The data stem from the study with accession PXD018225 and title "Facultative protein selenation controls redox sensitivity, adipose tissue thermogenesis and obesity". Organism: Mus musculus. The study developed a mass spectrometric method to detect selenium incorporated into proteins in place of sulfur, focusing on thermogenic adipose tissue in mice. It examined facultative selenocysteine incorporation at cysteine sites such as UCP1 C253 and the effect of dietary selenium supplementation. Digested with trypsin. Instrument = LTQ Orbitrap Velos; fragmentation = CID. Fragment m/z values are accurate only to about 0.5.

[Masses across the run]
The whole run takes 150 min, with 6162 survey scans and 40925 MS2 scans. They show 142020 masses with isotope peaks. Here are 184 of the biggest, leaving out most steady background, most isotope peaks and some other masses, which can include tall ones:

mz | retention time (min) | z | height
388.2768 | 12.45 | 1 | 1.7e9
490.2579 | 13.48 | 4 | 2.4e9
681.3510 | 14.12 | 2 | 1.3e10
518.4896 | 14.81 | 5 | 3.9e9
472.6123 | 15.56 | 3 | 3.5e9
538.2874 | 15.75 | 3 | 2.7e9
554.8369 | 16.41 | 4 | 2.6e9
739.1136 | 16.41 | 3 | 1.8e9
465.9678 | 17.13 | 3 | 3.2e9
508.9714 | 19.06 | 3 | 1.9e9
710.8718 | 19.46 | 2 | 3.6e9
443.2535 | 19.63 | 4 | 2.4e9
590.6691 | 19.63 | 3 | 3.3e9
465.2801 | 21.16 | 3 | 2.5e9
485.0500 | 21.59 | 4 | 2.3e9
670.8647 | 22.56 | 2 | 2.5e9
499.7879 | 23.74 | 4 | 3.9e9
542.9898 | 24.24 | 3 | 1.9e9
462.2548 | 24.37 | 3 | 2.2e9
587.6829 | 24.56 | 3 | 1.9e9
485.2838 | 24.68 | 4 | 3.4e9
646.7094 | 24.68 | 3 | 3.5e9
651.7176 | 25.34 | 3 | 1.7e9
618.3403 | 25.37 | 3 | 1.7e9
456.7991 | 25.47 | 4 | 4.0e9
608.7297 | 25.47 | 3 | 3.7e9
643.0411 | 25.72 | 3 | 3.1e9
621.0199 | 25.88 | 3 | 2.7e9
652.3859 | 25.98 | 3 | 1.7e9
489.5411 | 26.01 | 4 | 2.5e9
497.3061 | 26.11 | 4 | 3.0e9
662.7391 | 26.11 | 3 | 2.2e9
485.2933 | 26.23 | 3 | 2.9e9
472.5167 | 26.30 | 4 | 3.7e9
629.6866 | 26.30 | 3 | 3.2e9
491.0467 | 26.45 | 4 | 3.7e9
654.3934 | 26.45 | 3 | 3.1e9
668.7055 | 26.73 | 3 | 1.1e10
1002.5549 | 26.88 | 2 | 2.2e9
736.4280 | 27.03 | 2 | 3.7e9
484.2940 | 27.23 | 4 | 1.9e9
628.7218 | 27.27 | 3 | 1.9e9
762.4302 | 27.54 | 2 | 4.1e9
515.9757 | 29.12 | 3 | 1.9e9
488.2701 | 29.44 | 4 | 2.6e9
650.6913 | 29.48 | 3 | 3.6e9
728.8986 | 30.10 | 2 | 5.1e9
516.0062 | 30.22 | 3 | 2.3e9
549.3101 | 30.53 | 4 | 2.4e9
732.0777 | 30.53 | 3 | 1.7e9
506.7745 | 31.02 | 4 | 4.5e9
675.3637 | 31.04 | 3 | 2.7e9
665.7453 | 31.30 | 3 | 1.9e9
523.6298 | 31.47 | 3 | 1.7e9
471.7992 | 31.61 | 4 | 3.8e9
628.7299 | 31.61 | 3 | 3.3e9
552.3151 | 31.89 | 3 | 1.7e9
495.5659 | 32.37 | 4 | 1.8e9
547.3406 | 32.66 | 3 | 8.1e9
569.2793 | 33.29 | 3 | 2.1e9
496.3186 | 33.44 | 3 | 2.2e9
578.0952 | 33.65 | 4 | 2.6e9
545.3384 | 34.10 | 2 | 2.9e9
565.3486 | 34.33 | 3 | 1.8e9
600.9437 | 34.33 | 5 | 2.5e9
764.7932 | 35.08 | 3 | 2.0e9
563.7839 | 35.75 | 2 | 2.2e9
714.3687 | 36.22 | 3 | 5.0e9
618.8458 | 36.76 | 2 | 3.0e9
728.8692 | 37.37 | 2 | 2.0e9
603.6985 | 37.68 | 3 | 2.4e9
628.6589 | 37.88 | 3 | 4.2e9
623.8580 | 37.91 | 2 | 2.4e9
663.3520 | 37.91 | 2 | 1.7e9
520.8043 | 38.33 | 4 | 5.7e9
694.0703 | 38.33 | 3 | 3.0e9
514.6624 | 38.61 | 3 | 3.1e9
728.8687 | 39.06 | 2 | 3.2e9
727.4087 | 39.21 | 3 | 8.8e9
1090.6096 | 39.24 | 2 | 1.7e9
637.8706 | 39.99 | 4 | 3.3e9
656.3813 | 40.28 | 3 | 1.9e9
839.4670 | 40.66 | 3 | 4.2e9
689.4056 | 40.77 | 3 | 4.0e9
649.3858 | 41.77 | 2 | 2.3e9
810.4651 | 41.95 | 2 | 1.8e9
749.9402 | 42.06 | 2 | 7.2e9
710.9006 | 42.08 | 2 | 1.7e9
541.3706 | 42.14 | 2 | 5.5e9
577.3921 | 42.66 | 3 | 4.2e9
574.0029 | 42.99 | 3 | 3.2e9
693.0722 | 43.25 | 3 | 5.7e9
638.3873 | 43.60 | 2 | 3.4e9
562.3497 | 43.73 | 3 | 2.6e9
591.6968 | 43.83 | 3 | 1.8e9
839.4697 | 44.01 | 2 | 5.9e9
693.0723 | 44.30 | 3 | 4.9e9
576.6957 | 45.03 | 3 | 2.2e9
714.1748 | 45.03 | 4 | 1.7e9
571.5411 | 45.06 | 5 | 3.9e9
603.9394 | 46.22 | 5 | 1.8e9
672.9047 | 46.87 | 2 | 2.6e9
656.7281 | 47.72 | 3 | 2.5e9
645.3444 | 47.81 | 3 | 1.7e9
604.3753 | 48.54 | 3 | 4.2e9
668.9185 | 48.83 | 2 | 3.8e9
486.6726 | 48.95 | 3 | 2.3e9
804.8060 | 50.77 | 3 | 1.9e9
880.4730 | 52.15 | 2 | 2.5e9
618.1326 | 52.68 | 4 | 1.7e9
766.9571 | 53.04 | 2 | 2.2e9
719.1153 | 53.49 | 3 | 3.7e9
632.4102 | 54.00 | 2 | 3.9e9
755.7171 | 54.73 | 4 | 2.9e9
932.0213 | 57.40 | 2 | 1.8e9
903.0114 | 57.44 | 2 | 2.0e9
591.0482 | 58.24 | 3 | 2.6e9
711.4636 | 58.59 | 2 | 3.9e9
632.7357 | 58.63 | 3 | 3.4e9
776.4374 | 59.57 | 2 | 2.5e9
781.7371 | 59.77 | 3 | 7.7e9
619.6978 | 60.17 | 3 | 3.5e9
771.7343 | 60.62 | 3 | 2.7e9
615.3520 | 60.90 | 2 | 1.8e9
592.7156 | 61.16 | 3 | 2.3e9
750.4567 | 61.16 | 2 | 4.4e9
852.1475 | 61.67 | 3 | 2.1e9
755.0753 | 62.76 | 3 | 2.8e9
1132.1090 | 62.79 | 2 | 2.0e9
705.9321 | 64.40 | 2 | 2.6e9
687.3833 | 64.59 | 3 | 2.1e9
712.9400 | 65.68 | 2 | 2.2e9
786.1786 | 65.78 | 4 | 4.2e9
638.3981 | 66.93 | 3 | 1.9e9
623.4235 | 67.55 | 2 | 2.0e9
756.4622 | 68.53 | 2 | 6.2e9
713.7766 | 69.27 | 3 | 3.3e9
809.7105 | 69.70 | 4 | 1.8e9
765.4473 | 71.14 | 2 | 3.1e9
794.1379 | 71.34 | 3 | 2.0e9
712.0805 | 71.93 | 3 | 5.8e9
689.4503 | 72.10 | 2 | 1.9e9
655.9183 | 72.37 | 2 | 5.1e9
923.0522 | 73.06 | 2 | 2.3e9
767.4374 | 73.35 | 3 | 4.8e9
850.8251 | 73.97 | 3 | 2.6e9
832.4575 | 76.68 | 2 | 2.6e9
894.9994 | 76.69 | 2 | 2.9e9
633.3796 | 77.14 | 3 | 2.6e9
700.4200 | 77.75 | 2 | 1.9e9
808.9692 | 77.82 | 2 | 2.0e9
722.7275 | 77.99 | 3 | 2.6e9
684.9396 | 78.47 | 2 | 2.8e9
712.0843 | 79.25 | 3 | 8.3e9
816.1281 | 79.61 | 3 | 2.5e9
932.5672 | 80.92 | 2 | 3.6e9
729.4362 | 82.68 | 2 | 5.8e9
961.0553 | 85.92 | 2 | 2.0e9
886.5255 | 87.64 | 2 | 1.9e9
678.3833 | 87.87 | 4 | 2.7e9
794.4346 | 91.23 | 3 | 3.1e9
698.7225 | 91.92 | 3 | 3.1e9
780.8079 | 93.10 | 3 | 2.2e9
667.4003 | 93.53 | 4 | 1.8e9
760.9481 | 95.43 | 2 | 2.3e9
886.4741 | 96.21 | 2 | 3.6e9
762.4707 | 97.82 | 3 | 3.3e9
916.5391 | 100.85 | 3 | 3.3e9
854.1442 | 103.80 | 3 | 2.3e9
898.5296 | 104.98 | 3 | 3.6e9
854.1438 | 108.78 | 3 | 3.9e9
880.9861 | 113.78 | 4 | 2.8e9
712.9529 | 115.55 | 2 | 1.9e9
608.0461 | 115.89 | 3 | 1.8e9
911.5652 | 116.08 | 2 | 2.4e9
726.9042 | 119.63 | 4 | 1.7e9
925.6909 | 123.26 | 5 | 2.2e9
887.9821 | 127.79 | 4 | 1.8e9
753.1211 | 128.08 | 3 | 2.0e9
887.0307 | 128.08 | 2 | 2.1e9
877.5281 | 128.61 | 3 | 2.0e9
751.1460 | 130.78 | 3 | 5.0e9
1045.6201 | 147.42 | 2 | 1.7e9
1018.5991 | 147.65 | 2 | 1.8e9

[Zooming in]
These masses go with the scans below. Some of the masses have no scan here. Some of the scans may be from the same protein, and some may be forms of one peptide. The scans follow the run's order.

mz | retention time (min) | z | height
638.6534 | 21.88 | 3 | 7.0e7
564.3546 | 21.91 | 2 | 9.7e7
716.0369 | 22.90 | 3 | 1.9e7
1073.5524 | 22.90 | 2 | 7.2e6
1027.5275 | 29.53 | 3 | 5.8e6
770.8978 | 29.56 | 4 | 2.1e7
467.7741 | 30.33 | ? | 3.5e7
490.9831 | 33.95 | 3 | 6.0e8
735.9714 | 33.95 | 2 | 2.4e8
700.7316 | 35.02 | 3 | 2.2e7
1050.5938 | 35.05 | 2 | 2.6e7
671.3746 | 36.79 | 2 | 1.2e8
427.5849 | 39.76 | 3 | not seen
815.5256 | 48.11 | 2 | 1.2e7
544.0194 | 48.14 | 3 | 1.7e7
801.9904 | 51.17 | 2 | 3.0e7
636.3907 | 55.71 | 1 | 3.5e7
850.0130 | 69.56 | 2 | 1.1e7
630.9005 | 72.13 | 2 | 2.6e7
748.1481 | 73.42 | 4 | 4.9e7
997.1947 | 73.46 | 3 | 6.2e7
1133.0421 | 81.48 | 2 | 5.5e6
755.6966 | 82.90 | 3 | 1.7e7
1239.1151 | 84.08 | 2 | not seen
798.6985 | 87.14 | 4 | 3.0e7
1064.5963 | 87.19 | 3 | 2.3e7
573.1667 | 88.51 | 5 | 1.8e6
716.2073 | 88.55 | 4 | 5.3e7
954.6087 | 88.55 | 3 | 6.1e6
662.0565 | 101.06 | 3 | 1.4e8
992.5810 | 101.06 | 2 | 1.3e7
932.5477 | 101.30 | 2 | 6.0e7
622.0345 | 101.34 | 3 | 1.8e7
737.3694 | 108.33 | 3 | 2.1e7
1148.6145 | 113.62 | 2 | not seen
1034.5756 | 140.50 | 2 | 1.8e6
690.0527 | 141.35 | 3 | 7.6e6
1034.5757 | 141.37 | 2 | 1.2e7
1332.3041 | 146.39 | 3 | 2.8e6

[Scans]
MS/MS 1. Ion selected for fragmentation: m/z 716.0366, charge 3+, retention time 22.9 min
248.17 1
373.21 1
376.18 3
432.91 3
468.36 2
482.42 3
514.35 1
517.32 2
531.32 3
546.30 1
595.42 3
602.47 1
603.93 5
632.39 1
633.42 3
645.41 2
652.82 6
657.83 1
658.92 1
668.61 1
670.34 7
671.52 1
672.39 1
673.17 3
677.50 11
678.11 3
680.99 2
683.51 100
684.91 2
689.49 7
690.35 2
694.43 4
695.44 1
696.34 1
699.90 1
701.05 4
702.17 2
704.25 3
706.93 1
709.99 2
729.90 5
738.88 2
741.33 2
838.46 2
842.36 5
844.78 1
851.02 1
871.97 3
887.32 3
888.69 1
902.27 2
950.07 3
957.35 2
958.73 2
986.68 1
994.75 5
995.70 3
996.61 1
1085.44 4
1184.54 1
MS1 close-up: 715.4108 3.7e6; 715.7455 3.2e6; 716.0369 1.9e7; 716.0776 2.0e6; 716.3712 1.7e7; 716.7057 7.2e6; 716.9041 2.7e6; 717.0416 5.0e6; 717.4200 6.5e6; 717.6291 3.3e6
Best candidate: (tmt)-QRPAS(ph)LVQDTAPAETPR
Chance of being right: 0.95
Source protein: Heme oxygenase 1 (Hmox1, P14901)
Assigned peaks: 376.18 -> b5-H3PO4++; 432.91 -> b6-H3PO4++; 482.42 -> b7-H3PO4++; 531.32 -> b7++; 595.42 -> b8++; 603.93 -> b9-H3PO4++; 652.82 -> b9++; 670.34 -> y6; 671.52 -> y6 isotope; 683.51 -> precursor-H3PO4+++; 694.43 -> b10-H2O++; 729.90 -> b11-H2O++; 842.36 -> y8; 887.32 -> b14++; 957.35 -> y9; 1085.44 -> y10

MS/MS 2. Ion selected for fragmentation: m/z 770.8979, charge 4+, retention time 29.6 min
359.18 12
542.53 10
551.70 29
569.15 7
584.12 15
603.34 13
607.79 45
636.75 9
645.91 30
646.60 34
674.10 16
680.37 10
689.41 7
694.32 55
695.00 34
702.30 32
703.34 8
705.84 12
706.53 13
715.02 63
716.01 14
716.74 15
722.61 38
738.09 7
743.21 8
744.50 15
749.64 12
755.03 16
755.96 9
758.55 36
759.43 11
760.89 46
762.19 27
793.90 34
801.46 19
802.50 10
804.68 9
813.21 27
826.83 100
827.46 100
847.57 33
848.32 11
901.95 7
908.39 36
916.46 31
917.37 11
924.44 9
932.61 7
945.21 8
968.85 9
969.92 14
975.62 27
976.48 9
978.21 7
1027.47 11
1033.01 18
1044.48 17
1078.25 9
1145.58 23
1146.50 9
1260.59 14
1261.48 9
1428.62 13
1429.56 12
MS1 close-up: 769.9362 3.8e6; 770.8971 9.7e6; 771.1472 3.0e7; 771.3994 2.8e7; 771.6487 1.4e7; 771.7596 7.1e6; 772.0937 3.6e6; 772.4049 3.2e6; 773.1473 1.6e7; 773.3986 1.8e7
Best candidate: (tmt)-EGSVSPK(tmt)EDGAHPADTQDVVEDALR
Chance of being right: 0.99
Source protein: Thioredoxin-related transmembrane protein 4 (Tmx4, Q8C0L0)
Assigned peaks: 359.18 -> y3 or b1; 603.34 -> y5; 607.79 -> b14+++; 636.75 -> b8++; 689.41 -> b5; 694.32 -> b9++; 702.30 -> y6; 703.34 -> y6 isotope; 705.84 -> y13-H2O++; 715.02 -> y13++; 722.61 -> b17+++; 758.55 -> b11++; 760.89 -> b18+++; 793.90 -> b19+++; 801.46 -> y7; 802.50 -> y7 isotope; 826.83 -> b12++ or b20+++; 847.57 -> y16++; 901.95 -> b14-H2O++; 908.39 -> y24+++ or b22+++; 916.46 -> y8; 917.37 -> y8 isotope; 1027.47 -> y9-NH3; 1044.48 -> y9; 1145.58 -> y10; 1146.50 -> y10 isotope; 1260.59 -> y11; 1261.48 -> y11 isotope; 1428.62 -> y13; 1429.56 -> y13 isotope

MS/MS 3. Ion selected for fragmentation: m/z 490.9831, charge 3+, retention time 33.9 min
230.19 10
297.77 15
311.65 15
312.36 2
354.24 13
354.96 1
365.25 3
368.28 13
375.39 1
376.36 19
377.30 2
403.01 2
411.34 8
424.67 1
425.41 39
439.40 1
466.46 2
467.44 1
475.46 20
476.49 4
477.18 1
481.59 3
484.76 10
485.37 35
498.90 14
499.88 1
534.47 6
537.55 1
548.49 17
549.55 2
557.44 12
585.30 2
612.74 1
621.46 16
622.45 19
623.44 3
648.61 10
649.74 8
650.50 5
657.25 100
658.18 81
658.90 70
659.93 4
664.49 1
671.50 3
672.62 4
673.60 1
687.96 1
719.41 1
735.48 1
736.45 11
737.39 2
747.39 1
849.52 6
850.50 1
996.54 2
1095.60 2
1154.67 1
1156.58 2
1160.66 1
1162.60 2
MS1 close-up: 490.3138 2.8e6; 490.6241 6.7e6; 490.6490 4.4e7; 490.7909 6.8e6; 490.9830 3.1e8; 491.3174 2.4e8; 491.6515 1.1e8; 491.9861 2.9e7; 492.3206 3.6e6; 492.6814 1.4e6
Best candidate: (tmt)-HVRQVFVK(tmt)
Chance of being right: 0.95
Source protein: Protein PALS2 (Pals2, Q9JLB0)
Assigned peaks: 311.65 -> b3++ or y3++; 376.36 -> y1; 377.30 -> y1 isotope; 425.41 -> b5++ or y5++; 475.46 -> y2; 476.49 -> y2 isotope; 485.37 -> precursor-H2O+++; 498.90 -> b6++; 548.49 -> b7++; 622.45 -> y3 or b3; 1095.60 -> b7

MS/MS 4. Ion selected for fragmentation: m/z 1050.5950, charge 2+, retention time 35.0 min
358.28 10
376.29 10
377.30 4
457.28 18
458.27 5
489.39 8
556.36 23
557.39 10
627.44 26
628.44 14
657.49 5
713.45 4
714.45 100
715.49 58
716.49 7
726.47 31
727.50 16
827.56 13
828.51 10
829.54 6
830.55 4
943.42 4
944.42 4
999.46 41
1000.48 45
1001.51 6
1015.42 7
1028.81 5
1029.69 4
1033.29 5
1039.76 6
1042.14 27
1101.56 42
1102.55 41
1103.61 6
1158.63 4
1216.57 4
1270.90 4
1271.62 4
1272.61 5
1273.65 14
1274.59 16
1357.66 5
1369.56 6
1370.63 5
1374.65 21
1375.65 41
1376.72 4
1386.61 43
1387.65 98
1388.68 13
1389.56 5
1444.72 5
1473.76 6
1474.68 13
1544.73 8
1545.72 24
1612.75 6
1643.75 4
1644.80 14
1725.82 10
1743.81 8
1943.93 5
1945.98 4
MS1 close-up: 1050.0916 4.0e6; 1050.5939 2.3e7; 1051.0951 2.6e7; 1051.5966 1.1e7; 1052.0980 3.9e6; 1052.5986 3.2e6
Best candidate: (tmt)-QVVAVTGDGTNDGPALK(tmt)
Chance of being right: 0.99
Source protein: Plasma membrane calcium-transporting ATPase 1 (Atp2b1, G5E829) (or a close relative)
Assigned peaks: 358.28 -> b1 or y1-H2O; 376.29 -> y1; 377.30 -> y1 isotope; 457.28 -> b2; 458.27 -> b2 isotope; 489.39 -> y2; 556.36 -> b3; 557.39 -> b3 isotope; 627.44 -> b4; 628.44 -> b4 isotope; 657.49 -> y4; 714.45 -> y5; 715.49 -> y5 isotope; 726.47 -> b5; 727.50 -> b5 isotope; 827.56 -> b6; 943.42 -> y7; 999.46 -> b8; 1101.56 -> y9; 1216.57 -> y10; 1271.62 -> b11; 1273.65 -> y11; 1357.66 -> y12-NH3; 1369.56 -> b12-NH3; 1370.63 -> b12-NH3 isotope; 1374.65 -> y12; 1386.61 -> b12; 1473.76 -> y13; 1544.73 -> y14; 1643.75 -> y15; 1725.82 -> y16-NH3

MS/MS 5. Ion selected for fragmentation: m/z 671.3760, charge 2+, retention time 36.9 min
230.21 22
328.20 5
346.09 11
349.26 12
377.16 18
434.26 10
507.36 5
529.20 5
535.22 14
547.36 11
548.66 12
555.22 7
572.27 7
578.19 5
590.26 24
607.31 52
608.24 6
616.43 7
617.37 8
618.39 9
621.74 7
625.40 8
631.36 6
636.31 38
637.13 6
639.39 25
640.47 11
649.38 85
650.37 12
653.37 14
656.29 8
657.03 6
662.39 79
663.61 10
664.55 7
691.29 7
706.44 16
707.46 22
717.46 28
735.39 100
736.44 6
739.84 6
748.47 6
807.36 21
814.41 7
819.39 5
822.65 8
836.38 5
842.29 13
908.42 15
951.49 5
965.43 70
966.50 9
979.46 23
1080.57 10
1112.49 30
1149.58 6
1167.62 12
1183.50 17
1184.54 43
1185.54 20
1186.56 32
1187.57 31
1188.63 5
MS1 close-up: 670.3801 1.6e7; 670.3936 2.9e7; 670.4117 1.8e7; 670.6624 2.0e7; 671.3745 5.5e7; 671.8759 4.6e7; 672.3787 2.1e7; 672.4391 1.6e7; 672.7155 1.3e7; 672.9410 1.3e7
Best candidate: (tmt)-FGTTVPFTSR
Chance of being right: 0.99
Source protein: Protein PALS2 (Pals2, Q9JLB0)
Assigned peaks: 346.09 -> y3-NH3; 349.26 -> a1; 377.16 -> b1; 434.26 -> b2; 507.36 -> a3; 535.22 -> b3; 590.26 -> y5-NH3; 607.31 -> y5; 618.39 -> b4-H2O; 636.31 -> b4; 637.13 -> b4 isotope; 662.39 -> precursor-H2O++; 706.44 -> y6; 735.39 -> b5; 736.44 -> b5 isotope; 807.36 -> y7; 814.41 -> b6-H2O; 908.42 -> y8; 951.49 -> a7; 965.43 -> y9; 966.50 -> y9 isotope; 979.46 -> b7; 1080.57 -> b8; 1149.58 -> b9-H2O; 1167.62 -> b9

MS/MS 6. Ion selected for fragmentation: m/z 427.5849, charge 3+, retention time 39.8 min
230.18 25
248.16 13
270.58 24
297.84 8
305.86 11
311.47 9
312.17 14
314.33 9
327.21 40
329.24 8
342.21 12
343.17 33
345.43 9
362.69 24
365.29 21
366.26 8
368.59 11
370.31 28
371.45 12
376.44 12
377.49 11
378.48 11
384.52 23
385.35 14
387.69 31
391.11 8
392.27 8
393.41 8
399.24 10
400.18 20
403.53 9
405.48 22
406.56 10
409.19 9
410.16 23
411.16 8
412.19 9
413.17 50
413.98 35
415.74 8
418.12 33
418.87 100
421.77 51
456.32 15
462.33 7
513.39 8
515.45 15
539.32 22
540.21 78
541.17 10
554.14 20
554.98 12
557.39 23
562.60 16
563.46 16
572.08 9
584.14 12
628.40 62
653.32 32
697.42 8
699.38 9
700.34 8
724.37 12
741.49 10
Best candidate: (tmt)-ILTALC(nem)HR
Chance of being right: 0.99
Source protein: Tyrosine-protein kinase BAZ1B (Baz1b, Q9Z277)
Assigned peaks: 312.17 -> y2; 327.21 -> y4++; 343.17 -> b1; 413.17 -> y6++; 421.77 -> precursor-H2O+++; 456.32 -> b2; 539.32 -> b3-H2O; 540.21 -> y3; 541.17 -> y3 isotope; 557.39 -> b3; 628.40 -> b4; 653.32 -> y4; 724.37 -> y5; 741.49 -> b5

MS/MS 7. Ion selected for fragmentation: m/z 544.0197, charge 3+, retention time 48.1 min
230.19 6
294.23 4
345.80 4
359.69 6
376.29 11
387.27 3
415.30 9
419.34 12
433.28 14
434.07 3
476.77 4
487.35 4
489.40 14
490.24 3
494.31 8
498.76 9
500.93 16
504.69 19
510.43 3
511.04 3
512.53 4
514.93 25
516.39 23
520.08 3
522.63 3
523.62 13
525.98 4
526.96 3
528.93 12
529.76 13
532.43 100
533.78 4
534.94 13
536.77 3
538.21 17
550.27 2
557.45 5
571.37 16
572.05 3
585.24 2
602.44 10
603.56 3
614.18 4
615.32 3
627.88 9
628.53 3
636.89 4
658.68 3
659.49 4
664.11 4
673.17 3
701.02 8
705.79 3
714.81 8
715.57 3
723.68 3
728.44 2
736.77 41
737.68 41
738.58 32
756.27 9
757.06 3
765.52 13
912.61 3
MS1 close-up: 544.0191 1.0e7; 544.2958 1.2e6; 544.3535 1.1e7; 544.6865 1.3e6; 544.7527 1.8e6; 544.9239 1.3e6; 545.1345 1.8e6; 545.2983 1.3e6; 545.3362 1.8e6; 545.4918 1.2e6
Best candidate: (tmt)-K(tmt)MFYLLK(tmt)
Chance of being right: 0.99
Source protein: Golgi-resident adenosine 3',5'-bisphosphate 3'-phosphatase (Bpnt2, Q80V26)
Assigned peaks: 376.29 -> y1; 433.28 -> b3++; 489.40 -> y2; 490.24 -> y2 isotope; 514.93 -> b4++; 538.21 -> precursor-H2O+++; 571.37 -> b5++; 602.44 -> y3; 603.56 -> y3 isotope; 627.88 -> b6++; 765.52 -> y4; 912.61 -> y5

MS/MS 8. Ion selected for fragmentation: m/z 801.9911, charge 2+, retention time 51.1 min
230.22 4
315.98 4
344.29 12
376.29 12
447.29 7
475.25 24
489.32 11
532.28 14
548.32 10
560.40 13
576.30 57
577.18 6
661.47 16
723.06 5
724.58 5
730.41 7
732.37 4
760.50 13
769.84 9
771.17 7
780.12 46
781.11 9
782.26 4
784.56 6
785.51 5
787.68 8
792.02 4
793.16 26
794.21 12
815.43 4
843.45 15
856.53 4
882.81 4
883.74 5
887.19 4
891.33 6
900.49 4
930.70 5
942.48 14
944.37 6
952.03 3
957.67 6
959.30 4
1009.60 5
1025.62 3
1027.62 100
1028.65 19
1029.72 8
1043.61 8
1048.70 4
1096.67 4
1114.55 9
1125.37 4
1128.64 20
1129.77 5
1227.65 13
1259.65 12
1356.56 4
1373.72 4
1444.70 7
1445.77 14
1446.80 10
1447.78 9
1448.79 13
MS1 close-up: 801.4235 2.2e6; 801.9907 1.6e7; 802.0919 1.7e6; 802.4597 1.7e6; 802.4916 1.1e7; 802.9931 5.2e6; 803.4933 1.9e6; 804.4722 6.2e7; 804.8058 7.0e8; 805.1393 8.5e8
Best candidate: (tmt)-NMTPGIVTALK(tmt)
Chance of being right: 0.99
Source protein: fMet-Leu-Phe receptor (Fpr1, P33766)
Assigned peaks: 344.29 -> b1; 376.29 -> y1; 447.29 -> a2; 475.25 -> b2; 489.32 -> y2; 548.32 -> a3; 560.40 -> y3; 576.30 -> b3; 577.18 -> b3 isotope; 661.47 -> y4; 730.41 -> b5; 760.50 -> y5; 793.16 -> precursor-H2O++; 815.43 -> a6; 843.45 -> b6; 856.53 -> y6-NH3; 930.70 -> y7; 942.48 -> b7; 1009.60 -> y8-H2O; 1025.62 -> b8-H2O; 1027.62 -> y8; 1028.65 -> y8 isotope; 1043.61 -> b8; 1096.67 -> b9-H2O; 1114.55 -> b9; 1128.64 -> y9; 1129.77 -> y9 isotope; 1227.65 -> b10; 1259.65 -> y10

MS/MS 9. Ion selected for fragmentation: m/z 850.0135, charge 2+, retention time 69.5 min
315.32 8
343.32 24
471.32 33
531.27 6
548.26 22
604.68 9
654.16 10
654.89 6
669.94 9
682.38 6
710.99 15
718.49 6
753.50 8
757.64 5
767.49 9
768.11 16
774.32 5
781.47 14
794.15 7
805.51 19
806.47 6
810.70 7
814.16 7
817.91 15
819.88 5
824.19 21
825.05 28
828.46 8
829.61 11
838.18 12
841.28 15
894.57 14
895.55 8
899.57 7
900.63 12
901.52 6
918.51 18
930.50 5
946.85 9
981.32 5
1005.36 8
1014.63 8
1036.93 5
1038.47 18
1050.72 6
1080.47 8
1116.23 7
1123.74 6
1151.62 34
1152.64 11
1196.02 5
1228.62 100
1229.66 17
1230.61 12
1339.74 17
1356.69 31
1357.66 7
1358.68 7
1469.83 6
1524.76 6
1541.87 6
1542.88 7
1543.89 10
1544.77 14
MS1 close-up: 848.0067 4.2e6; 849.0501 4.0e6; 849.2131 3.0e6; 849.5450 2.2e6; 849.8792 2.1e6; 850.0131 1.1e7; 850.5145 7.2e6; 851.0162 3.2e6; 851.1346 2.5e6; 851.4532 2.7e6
Best candidate: (tmt)-IQPNVISGIPIYR
Chance of being right: 0.99
Source protein: 2-oxoisovalerate dehydrogenase subunit alpha, mitochondrial (Bckdha, P50136)
Assigned peaks: 315.32 -> a1; 343.32 -> b1; 471.32 -> b2; 531.27 -> y4-NH3; 548.26 -> y4; 669.94 -> y12-H2O++; 682.38 -> b4; 718.49 -> y6; 753.50 -> a5; 781.47 -> b5; 805.51 -> y7; 806.47 -> y7 isotope; 841.28 -> precursor-H2O++; 894.57 -> b6; 895.55 -> b6 isotope; 918.51 -> y8; 1038.47 -> b8; 1123.74 -> a9; 1151.62 -> b9; 1152.64 -> b9 isotope; 1228.62 -> y11; 1229.66 -> y11 isotope; 1339.74 -> y12-NH3; 1356.69 -> y12; 1357.66 -> y12 isotope; 1524.76 -> b12

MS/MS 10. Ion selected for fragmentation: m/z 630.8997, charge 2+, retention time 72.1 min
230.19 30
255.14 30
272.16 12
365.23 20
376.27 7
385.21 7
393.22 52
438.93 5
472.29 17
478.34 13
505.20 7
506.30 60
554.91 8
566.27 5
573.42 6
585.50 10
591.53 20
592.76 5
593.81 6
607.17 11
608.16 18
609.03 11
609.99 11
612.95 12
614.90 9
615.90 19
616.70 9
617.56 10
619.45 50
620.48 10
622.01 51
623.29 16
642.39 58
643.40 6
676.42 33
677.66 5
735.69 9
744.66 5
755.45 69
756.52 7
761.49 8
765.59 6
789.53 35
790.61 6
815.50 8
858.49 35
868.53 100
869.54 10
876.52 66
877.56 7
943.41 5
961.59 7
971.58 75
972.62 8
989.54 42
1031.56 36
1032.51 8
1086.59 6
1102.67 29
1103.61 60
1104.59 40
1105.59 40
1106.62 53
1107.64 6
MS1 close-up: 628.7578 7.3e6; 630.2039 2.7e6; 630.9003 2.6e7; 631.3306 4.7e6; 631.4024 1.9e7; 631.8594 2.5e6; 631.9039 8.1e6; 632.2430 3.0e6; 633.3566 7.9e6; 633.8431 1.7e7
Best candidate: (tmt)-YLLGLSLPR
Chance of being right: 0.99
Source protein: Sulfate transporter (Slc26a2, Q62273)
Assigned peaks: 255.14 -> y2-NH3; 272.16 -> y2; 365.23 -> a1; 385.21 -> y3; 393.22 -> b1; 472.29 -> y4; 478.34 -> a2; 506.30 -> b2; 585.50 -> y5; 591.53 -> a3; 619.45 -> b3; 620.48 -> b3 isotope; 622.01 -> precursor-H2O++; 642.39 -> y6; 643.40 -> y6 isotope; 676.42 -> b4; 755.45 -> y7; 756.52 -> y7 isotope; 761.49 -> a5; 789.53 -> b5; 790.61 -> b5 isotope; 858.49 -> b6-H2O; 868.53 -> y8; 869.54 -> y8 isotope; 876.52 -> b6; 877.56 -> b6 isotope; 961.59 -> a7; 971.58 -> b7-H2O; 989.54 -> b7; 1086.59 -> b8

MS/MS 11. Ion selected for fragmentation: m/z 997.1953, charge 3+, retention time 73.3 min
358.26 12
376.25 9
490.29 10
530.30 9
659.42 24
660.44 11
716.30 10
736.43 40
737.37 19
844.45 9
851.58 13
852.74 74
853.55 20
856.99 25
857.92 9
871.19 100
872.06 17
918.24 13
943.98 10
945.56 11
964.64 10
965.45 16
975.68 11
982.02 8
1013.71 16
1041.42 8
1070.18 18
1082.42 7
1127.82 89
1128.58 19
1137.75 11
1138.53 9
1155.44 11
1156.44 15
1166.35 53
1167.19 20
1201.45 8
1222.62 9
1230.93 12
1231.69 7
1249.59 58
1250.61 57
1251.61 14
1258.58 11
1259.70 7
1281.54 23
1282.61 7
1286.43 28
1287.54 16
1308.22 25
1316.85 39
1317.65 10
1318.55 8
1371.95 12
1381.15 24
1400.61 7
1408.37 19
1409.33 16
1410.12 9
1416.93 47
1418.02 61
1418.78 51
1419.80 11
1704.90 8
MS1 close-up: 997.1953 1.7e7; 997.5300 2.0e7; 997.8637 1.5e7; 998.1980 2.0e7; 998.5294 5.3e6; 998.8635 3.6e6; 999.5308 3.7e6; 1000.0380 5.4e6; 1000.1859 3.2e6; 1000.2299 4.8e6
Best candidate: (tmt)-QATEGPC(nem)NMPK(tmt)PGMLDFVNK(tmt)
Chance of being right: 0.99
Source protein: Enoyl-CoA delta isomerase 2 (Eci2, Q9WUR2)
Assigned peaks: 358.26 -> b1 or y1-H2O; 376.25 -> y1; 490.29 -> y2; 530.30 -> b3; 659.42 -> b4; 660.44 -> b4 isotope; 716.30 -> b5; 736.43 -> y4; 737.37 -> y4 isotope; 851.58 -> y5; 852.74 -> y11++; 871.19 -> b11++; 918.24 -> y12++; 964.64 -> y6; 1013.71 -> b14++; 1041.42 -> b7; 1070.18 -> b15++; 1127.82 -> b16++; 1137.75 -> y15++; 1155.44 -> b8; 1166.35 -> y16++; 1201.45 -> b17++; 1230.93 -> y17++; 1249.59 -> y9; 1258.58 -> a9; 1281.54 -> y18++; 1286.43 -> b9; 1287.54 -> b9 isotope; 1316.85 -> y19++

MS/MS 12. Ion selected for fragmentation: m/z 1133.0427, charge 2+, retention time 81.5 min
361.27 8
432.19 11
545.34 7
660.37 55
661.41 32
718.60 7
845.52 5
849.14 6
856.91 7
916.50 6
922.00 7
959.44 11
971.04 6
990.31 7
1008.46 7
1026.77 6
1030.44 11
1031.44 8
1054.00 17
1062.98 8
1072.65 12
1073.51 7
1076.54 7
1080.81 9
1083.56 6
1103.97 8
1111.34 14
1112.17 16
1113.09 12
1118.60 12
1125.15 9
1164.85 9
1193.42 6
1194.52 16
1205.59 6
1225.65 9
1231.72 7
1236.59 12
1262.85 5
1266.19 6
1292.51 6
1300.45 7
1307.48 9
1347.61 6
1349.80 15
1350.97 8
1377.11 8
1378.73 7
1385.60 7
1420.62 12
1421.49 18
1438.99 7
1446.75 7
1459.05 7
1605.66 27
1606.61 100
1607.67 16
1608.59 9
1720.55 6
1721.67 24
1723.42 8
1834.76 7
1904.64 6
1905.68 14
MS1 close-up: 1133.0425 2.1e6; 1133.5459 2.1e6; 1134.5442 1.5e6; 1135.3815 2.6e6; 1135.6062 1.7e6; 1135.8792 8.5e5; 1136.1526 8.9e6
Best candidate: (tmt)-MALDGQNIYNAC(nem)C(nem)TLR
Chance of being right: 0.99
Source protein: Polypyrimidine tract-binding protein 3 (Ptbp3, Q8BHD7)
Assigned peaks: 361.27 -> b1; 432.19 -> b2; 545.34 -> b3; 660.37 -> b4; 845.52 -> b6; 916.50 -> y6; 959.44 -> b7; 1030.44 -> y7; 1031.44 -> y7 isotope; 1072.65 -> b8; 1073.51 -> b8 isotope; 1193.42 -> y8; 1349.80 -> b10; 1350.97 -> b10 isotope; 1420.62 -> y10; 1605.66 -> y12

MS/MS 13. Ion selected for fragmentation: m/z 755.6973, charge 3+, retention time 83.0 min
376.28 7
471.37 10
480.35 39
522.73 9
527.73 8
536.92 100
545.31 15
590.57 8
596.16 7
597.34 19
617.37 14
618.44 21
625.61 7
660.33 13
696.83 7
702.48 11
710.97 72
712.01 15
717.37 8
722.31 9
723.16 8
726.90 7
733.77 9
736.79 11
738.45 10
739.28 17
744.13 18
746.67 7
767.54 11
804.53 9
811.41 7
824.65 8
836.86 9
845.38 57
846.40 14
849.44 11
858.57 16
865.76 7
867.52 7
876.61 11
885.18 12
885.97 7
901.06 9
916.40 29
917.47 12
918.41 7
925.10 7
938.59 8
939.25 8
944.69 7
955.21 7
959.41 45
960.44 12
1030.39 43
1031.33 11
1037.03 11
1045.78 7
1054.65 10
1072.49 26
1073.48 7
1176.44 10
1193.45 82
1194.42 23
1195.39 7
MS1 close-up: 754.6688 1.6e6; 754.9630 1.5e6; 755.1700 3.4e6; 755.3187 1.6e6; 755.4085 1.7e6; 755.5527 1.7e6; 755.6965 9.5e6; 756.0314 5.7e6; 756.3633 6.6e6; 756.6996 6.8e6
The same neutral mass as scan 12, in a different charge state, but 2 min later. The peaks in common include that scan's b3, b4, b7, b8, y6, y7 and y8.
Best candidate: (tmt)-MALDGQNIYNAC(nem)C(nem)TLR
Chance of being right: 0.99
Source protein: Polypyrimidine tract-binding protein 3 (Ptbp3, Q8BHD7)
Assigned peaks: 480.35 -> b7++; 527.73 -> b8-H2O++; 536.92 -> b8++; 545.31 -> b3; 597.34 -> y8++; 617.37 -> y4; 618.44 -> b9++; 660.33 -> b4; 710.97 -> y10++ or b11++; 717.37 -> b5; 845.38 -> y5 or b6; 916.40 -> y6; 959.41 -> b7; 960.44 -> b7 isotope; 1030.39 -> y7; 1031.33 -> y7 isotope; 1037.03 -> b15-H2O++; 1072.49 -> b8; 1073.48 -> b8 isotope; 1176.44 -> y8-NH3; 1193.45 -> y8; 1194.42 -> y8 isotope

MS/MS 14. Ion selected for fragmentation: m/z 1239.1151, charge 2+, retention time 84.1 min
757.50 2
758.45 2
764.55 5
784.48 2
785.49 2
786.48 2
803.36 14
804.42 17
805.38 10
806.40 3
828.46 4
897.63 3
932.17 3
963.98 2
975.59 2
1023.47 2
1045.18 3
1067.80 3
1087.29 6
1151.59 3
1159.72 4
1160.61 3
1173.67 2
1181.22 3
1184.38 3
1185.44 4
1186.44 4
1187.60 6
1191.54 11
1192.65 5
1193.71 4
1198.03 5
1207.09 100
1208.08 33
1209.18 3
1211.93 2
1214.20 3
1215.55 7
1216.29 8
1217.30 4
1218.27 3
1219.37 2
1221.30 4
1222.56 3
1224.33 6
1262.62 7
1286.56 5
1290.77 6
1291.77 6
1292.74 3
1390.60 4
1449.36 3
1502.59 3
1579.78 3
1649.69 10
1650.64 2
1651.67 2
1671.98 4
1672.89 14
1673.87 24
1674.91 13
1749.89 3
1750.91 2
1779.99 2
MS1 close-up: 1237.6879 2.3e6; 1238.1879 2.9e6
Best candidate: (tmt)-LGSFC(nem)LSEAGAGSDSFAM(ox)K(tmt)
Chance of being right: 0.90
Source protein: Short/branched chain specific acyl-CoA dehydrogenase, mitochondrial (Acadsb, Q9DBL1)
Assigned peaks: 828.46 -> y5; 975.59 -> b6; 1173.67 -> b8-H2O; 1191.54 -> b8; 1192.65 -> b8 isotope; 1215.55 -> y10; 1262.62 -> b9; 1286.56 -> y11; 1390.60 -> b11; 1502.59 -> y13; 1649.69 -> b14; 1650.64 -> b14 isotope

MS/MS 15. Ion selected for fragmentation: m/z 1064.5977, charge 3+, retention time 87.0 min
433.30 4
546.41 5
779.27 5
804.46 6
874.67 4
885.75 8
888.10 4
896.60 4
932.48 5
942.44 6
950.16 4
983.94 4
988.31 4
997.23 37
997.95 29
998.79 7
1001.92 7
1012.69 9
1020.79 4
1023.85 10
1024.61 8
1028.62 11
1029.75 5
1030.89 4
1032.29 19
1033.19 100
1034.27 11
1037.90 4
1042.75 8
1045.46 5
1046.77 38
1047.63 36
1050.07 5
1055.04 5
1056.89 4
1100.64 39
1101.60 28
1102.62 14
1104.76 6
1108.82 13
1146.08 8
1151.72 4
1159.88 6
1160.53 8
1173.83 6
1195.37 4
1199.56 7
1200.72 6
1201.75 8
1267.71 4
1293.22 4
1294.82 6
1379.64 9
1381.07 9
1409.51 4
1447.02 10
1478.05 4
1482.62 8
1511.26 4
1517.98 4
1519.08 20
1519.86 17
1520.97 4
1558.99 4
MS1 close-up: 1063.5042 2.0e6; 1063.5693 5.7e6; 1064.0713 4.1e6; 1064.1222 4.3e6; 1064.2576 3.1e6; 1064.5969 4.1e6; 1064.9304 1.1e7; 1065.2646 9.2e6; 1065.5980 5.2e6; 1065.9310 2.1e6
Best candidate: (tmt)-ASSTC(nem)QLTFENVK(tmt)VPETNILGK(tmt)
Chance of being right: 0.99
Source protein: Short/branched chain specific acyl-CoA dehydrogenase, mitochondrial (Acadsb, Q9DBL1)
Assigned peaks: 433.30 -> y2; 546.41 -> y3; 804.46 -> b5; 874.67 -> y6; 885.75 -> y12++; 932.48 -> b6; 950.16 -> y13++; 997.23 -> b13++; 1023.85 -> y14++; 1028.62 -> b7-NH3; 1029.75 -> b7-NH3 isotope; 1045.46 -> b7; 1046.77 -> b14++; 1100.64 -> y8; 1101.60 -> y8 isotope; 1159.88 -> b16++; 1199.56 -> y9; 1200.72 -> y9 isotope

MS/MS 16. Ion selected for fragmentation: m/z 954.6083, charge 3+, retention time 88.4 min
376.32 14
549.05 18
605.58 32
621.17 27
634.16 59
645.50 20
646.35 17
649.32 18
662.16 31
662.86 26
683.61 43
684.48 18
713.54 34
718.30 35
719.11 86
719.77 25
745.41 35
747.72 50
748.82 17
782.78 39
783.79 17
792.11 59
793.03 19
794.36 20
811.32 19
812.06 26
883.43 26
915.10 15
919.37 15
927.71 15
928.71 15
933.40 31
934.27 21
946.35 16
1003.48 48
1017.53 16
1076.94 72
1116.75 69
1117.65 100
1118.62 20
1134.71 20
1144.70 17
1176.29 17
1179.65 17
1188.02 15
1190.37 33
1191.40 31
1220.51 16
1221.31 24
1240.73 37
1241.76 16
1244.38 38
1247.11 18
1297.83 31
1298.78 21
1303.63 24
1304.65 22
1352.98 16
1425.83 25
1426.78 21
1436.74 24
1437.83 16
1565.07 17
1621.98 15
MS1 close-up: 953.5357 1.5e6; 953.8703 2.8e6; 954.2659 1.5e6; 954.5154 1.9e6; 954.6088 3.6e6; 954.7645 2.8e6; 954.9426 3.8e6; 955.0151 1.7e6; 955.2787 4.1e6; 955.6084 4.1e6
Best candidate: (tmt)-LK(tmt)PSVIIGVAGAGPLFTHGVIK(tmt)
Chance of being right: 0.99
Source protein: NAD-dependent malic enzyme, mitochondrial (Me2, Q99KE1)
Assigned peaks: 376.32 -> y1; 549.05 -> b6++; 605.58 -> b7++; 621.17 -> y9++ or y17-H2O+++; 634.16 -> b8++; 645.50 -> y4; 649.32 -> y10++; 683.61 -> b9++; 713.54 -> y12++; 719.11 -> b10++; 747.72 -> b11++; 782.78 -> y5 or b12++; 792.11 -> b20+++; 883.43 -> y6 or y16++; 1240.73 -> y9; 1241.76 -> y9 isotope; 1297.83 -> y10; 1298.78 -> y10 isotope; 1425.83 -> y12; 1426.78 -> y12 isotope; 1565.07 -> b12; 1621.98 -> b13

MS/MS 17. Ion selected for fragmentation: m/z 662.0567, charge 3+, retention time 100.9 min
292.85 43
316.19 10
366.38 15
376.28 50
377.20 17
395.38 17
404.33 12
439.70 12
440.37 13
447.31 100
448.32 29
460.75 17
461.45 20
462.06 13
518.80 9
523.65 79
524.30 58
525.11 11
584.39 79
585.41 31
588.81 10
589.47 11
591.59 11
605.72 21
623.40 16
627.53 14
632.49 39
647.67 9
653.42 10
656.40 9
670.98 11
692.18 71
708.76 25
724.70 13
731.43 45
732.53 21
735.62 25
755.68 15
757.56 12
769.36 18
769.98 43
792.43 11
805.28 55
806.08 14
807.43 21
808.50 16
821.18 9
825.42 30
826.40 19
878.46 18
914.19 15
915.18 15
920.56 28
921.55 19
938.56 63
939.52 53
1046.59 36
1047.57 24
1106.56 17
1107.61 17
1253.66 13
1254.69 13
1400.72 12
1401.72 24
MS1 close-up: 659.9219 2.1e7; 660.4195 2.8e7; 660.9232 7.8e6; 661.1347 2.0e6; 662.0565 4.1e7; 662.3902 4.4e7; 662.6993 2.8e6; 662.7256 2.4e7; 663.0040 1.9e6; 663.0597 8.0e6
Best candidate: (tmt)-FFVTTLPAFFHAK(tmt)
Chance of being right: 0.99
Source protein: Thioredoxin-related transmembrane protein 4 (Tmx4, Q8C0L0)
Assigned peaks: 292.85 -> y3++; 366.38 -> y4++; 376.28 -> y1; 447.31 -> y2; 448.32 -> y2 isotope; 460.75 -> b6-H2O++; 518.80 -> b7++; 523.65 -> y7++; 524.30 -> b2; 525.11 -> b2 isotope; 584.39 -> y3; 585.41 -> y3 isotope; 623.40 -> b3; 627.53 -> b9++; 692.18 -> b10-H2O++; 731.43 -> y4; 732.53 -> y4 isotope; 769.36 -> b11++; 805.28 -> b12++; 807.43 -> b5-H2O; 825.42 -> b5; 826.40 -> b5 isotope; 878.46 -> y5; 920.56 -> b6-H2O; 921.55 -> b6-H2O isotope; 938.56 -> b6; 1046.59 -> y7; 1047.57 -> y7 isotope; 1106.56 -> b8; 1253.66 -> b9; 1400.72 -> b10

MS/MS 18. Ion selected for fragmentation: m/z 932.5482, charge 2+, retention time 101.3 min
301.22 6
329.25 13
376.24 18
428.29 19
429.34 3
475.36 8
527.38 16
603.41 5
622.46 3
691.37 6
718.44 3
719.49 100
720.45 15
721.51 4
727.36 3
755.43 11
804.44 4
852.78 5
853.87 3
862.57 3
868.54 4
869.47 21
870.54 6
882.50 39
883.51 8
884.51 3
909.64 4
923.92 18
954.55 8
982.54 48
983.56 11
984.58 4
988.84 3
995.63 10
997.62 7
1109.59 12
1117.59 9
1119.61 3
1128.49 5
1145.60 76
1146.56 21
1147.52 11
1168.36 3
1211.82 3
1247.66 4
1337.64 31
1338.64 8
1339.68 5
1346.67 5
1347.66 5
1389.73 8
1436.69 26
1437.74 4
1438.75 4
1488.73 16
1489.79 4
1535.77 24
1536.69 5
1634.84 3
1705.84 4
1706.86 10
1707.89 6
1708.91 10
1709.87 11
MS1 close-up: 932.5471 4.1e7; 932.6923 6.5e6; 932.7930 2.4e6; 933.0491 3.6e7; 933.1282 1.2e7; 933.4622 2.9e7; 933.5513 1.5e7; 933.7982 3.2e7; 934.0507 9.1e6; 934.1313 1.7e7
Best candidate: (tmt)-VVVC(nem)NLYPFVK(tmt)
Chance of being right: 0.99
Source protein: Bifunctional purine biosynthesis protein ATIC (Atic, Q9CWJ9)
Assigned peaks: 301.22 -> a1; 329.25 -> b1; 376.24 -> y1; 428.29 -> b2; 429.34 -> b2 isotope; 475.36 -> y2; 527.38 -> b3; 622.46 -> y3; 719.49 -> y4; 720.45 -> y4 isotope; 727.36 -> a4; 755.43 -> b4; 869.47 -> b5; 870.54 -> b5 isotope; 882.50 -> y5; 883.51 -> y5 isotope; 954.55 -> a6; 982.54 -> b6; 983.56 -> b6 isotope; 995.63 -> y6; 1109.59 -> y7; 1117.59 -> a7; 1128.49 -> b7-NH3; 1145.60 -> b7; 1146.56 -> b7 isotope; 1337.64 -> y8; 1338.64 -> y8 isotope; 1389.73 -> b9; 1436.69 -> y9; 1437.74 -> y9 isotope; 1488.73 -> b10; 1489.79 -> b10 isotope; 1535.77 -> y10; 1536.69 -> y10 isotope

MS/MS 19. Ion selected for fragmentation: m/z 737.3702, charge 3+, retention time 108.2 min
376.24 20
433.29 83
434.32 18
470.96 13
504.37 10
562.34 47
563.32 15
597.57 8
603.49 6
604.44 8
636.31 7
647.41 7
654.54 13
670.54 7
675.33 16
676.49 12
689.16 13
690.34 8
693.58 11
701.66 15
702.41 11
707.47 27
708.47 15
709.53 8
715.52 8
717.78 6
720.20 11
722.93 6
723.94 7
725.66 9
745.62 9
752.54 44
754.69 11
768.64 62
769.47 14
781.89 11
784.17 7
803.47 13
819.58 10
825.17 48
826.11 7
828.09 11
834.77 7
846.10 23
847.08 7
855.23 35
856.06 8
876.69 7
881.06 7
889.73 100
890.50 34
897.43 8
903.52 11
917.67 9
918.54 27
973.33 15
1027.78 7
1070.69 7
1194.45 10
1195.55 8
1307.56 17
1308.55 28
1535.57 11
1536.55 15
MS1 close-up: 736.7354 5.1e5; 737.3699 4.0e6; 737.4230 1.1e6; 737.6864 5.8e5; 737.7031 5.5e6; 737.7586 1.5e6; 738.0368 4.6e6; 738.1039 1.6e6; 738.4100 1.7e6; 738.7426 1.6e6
Best candidate: C(nem)GIIHPGEDFLC(nem)LEGK(tmt)
Chance of being right: 0.50
Other contenders: C(nem)GILHPGEDFLC(nem)LEGK(tmt) (0.50)
Source protein: Plasma membrane calcium-transporting ATPase 1 (Atp2b1, G5E829) (or a close relative)
Assigned peaks (best match): 376.24 -> y1; 433.29 -> y2; 434.32 -> y2 isotope; 562.34 -> y3; 563.32 -> y3 isotope; 654.54 -> b11++; 675.33 -> y4; 723.94 -> y10-H2O++; 768.64 -> b12++; 781.89 -> y11++; 803.47 -> b7; 825.17 -> b13++; 889.73 -> b14++; 897.43 -> y13-H2O++; 903.52 -> y5; 1194.45 -> b10; 1195.55 -> b10 isotope; 1307.56 -> b11; 1535.57 -> b12

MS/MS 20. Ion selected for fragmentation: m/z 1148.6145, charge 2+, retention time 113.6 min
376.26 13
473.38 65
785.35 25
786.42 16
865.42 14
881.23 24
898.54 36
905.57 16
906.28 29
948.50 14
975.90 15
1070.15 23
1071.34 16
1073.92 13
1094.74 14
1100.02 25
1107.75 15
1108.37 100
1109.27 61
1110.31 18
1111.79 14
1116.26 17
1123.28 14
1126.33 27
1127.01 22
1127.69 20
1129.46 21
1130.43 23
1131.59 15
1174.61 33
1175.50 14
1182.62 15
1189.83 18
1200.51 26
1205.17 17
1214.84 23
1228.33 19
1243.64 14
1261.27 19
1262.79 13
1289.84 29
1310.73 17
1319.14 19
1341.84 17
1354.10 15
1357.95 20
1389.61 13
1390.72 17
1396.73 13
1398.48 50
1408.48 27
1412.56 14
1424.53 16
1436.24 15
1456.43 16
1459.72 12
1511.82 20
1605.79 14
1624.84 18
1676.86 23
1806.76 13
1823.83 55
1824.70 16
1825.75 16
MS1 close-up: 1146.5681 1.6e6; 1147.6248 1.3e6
Best candidate: (tmt)-TC(nem)LLIC(nem)YTTNAFPK(tmt)
Chance of being right: 0.99
Source protein: Rho-related GTP-binding protein RhoG (Rhog, P84096)
Assigned peaks: 376.26 -> y1; 473.38 -> y2; 785.35 -> b4; 786.42 -> b4 isotope; 898.54 -> b5; 1108.37 -> b6-H2O; 1109.27 -> b6-H2O isotope; 1289.84 -> b7; 1390.72 -> b8; 1398.48 -> y9; 1511.82 -> y10; 1605.79 -> b10; 1624.84 -> y11; 1676.86 -> b11; 1806.76 -> b12-NH3; 1823.83 -> b12; 1824.70 -> b12 isotope

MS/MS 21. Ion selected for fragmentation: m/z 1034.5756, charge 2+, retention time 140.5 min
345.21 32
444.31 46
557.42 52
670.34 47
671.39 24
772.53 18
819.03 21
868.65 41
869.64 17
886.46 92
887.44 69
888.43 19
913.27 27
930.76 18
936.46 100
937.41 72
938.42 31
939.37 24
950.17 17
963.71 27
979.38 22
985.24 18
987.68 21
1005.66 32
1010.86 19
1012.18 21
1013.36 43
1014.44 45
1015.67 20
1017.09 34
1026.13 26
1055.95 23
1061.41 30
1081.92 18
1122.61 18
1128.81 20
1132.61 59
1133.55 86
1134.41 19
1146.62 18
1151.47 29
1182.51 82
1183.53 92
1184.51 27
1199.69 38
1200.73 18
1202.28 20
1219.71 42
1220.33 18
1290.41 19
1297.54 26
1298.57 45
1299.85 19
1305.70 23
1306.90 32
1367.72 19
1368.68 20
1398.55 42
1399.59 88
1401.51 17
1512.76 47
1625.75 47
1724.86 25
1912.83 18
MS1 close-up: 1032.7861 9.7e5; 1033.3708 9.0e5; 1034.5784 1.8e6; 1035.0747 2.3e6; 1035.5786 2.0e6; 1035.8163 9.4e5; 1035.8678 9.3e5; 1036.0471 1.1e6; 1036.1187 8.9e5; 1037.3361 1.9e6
Best candidate: (tmt)-DVLLTDFVPSMAVYIR
Chance of being right: 0.90
Source protein: Dehydrogenase/reductase SDR family member 7B (Dhrs7b, Q99J47)
Assigned peaks: 345.21 -> b1; 444.31 -> b2; 557.42 -> b3; 670.34 -> b4; 671.39 -> b4 isotope; 886.46 -> b6; 936.46 -> y8; 937.41 -> y8 isotope; 1132.61 -> b8; 1182.51 -> y10; 1297.54 -> y11; 1398.55 -> y12

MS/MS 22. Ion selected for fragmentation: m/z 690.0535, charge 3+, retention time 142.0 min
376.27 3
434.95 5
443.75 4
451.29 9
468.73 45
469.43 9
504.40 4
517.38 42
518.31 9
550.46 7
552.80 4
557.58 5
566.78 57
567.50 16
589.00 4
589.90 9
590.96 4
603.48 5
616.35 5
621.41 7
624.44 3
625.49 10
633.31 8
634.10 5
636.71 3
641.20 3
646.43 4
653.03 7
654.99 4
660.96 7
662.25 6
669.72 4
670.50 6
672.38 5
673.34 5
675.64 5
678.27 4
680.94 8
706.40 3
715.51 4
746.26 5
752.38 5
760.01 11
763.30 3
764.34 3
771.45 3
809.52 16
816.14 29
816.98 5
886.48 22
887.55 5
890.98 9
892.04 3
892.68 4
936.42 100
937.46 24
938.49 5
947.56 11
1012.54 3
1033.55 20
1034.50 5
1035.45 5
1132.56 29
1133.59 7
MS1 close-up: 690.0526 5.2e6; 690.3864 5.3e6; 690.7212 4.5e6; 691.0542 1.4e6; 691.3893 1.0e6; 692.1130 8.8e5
The same neutral mass as scan 21, in a different charge state, but 2 min later. Recurring here: scan 21's b4, b6, b8 and y8.
Best candidate: (tmt)-DVLLTDFVPSMAVYIR
Chance of being right: 0.99
Source protein: Dehydrogenase/reductase SDR family member 7B (Dhrs7b, Q99J47)
Assigned peaks: 451.29 -> y3; 468.73 -> y8++; 517.38 -> b7++; 550.46 -> y4; 566.78 -> b8++; 621.41 -> y5; 670.50 -> b4; 752.38 -> y6; 760.01 -> b12++; 771.45 -> b5; 809.52 -> b13++; 886.48 -> b6; 887.55 -> b6 isotope; 890.98 -> b14++; 936.42 -> y8; 937.46 -> y8 isotope; 947.56 -> b15++; 1033.55 -> b7; 1034.50 -> b7 isotope; 1035.45 -> y9; 1132.56 -> b8; 1133.59 -> b8 isotope

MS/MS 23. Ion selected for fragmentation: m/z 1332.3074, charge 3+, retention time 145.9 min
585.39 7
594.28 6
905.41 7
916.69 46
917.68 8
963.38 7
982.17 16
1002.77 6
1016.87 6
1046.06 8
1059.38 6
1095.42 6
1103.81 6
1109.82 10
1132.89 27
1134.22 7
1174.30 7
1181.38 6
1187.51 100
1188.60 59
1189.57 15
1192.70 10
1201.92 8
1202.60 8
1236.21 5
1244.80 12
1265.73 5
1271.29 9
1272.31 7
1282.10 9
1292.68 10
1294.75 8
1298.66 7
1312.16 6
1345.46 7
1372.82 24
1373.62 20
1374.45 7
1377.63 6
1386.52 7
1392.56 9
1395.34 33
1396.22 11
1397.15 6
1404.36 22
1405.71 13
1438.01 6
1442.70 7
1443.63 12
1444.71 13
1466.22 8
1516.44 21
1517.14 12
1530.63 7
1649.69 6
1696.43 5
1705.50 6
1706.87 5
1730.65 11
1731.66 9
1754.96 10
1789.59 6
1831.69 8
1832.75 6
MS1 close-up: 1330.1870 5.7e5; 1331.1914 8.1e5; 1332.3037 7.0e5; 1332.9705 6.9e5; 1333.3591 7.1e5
Best candidate: no peptide assigned

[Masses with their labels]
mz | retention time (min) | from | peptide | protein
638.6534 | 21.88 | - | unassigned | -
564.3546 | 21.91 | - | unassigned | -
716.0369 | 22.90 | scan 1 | (tmt)-QRPAS(ph)LVQDTAPAETPR | Hmox1
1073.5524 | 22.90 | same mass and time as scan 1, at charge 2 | (tmt)-QRPAS(ph)LVQDTAPAETPR | Hmox1
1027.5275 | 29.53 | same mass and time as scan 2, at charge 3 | (tmt)-EGSVSPK(tmt)EDGAHPADTQDVVEDALR | Tmx4
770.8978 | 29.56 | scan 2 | (tmt)-EGSVSPK(tmt)EDGAHPADTQDVVEDALR | Tmx4
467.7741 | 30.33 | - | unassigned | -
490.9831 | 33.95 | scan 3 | (tmt)-HVRQVFVK(tmt) | Pals2
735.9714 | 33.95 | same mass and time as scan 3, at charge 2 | (tmt)-HVRQVFVK(tmt) | Pals2
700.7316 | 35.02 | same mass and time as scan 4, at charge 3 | (tmt)-QVVAVTGDGTNDGPALK(tmt) | Atp2b1 (or a close relative)
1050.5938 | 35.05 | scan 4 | (tmt)-QVVAVTGDGTNDGPALK(tmt) | Atp2b1 (or a close relative)
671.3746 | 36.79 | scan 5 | (tmt)-FGTTVPFTSR | Pals2
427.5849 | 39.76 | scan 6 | (tmt)-ILTALC(nem)HR | Baz1b
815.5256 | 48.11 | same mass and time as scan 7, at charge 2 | (tmt)-K(tmt)MFYLLK(tmt) | Bpnt2
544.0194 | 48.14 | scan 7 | (tmt)-K(tmt)MFYLLK(tmt) | Bpnt2
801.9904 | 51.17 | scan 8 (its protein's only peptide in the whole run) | (tmt)-NMTPGIVTALK(tmt) | Fpr1 (rests on one peptide)
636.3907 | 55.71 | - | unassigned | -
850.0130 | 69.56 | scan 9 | (tmt)-IQPNVISGIPIYR | Bckdha
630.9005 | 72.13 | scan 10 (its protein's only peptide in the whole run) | (tmt)-YLLGLSLPR | Slc26a2 (rests on one peptide)
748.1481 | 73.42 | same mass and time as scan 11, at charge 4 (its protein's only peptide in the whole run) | (tmt)-QATEGPC(nem)NMPK(tmt)PGMLDFVNK(tmt) | Eci2 (rests on one peptide)
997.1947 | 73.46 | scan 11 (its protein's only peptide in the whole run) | (tmt)-QATEGPC(nem)NMPK(tmt)PGMLDFVNK(tmt) | Eci2 (rests on one peptide)
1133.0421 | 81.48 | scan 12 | (tmt)-MALDGQNIYNAC(nem)C(nem)TLR | Ptbp3
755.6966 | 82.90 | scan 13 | (tmt)-MALDGQNIYNAC(nem)C(nem)TLR | Ptbp3
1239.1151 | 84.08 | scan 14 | (tmt)-LGSFC(nem)LSEAGAGSDSFAM(ox)K(tmt) | Acadsb
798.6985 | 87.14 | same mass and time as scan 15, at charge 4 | (tmt)-ASSTC(nem)QLTFENVK(tmt)VPETNILGK(tmt) | Acadsb
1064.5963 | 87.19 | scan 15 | (tmt)-ASSTC(nem)QLTFENVK(tmt)VPETNILGK(tmt) | Acadsb
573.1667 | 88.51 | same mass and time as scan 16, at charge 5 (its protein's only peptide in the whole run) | (tmt)-LK(tmt)PSVIIGVAGAGPLFTHGVIK(tmt) | Me2 (rests on one peptide)
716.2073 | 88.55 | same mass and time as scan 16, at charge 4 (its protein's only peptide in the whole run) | (tmt)-LK(tmt)PSVIIGVAGAGPLFTHGVIK(tmt) | Me2 (rests on one peptide)
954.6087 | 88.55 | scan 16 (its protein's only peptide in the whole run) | (tmt)-LK(tmt)PSVIIGVAGAGPLFTHGVIK(tmt) | Me2 (rests on one peptide)
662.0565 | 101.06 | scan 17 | (tmt)-FFVTTLPAFFHAK(tmt) | Tmx4
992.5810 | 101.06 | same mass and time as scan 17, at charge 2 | (tmt)-FFVTTLPAFFHAK(tmt) | Tmx4
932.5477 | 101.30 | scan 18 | (tmt)-VVVC(nem)NLYPFVK(tmt) | Atic
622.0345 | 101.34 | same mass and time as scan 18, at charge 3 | (tmt)-VVVC(nem)NLYPFVK(tmt) | Atic
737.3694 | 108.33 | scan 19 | C(nem)GIIHPGEDFLC(nem)LEGK(tmt) (I or L uncertain) | Atp2b1 (or a close relative)
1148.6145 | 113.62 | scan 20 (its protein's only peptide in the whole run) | (tmt)-TC(nem)LLIC(nem)YTTNAFPK(tmt) | Rhog (rests on one peptide)
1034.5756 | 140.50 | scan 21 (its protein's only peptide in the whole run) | (tmt)-DVLLTDFVPSMAVYIR | Dhrs7b (rests on one peptide)
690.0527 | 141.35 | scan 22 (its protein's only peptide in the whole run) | (tmt)-DVLLTDFVPSMAVYIR | Dhrs7b (rests on one peptide)
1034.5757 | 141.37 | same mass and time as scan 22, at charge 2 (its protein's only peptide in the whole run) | (tmt)-DVLLTDFVPSMAVYIR | Dhrs7b (rests on one peptide)
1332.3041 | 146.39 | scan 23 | unassigned | -

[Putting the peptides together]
- Scans 2 and 17: 2 peptides of Thioredoxin-related transmembrane protein 4 (Tmx4, Q8C0L0). These scans cover residues 99-111 and 300-324 of its 335 residues.
- Scans 3 and 5: 2 peptides of Protein PALS2 (Pals2, Q9JLB0). These scans cover residues 227-234 and 379-388 of its 553 residues.
- Scans 4 and 19: 2 peptides of Plasma membrane calcium-transporting ATPase 1 (Atp2b1, G5E829). These scans cover residues 722-737 and 790-806 of its 1220 residues. Each could also come from a close relative.
- Scans 14 and 15: 2 peptides of Short/branched chain specific acyl-CoA dehydrogenase, mitochondrial (Acadsb, Q9DBL1). These scans cover residues 171-189 and 257-278 of its 432 residues.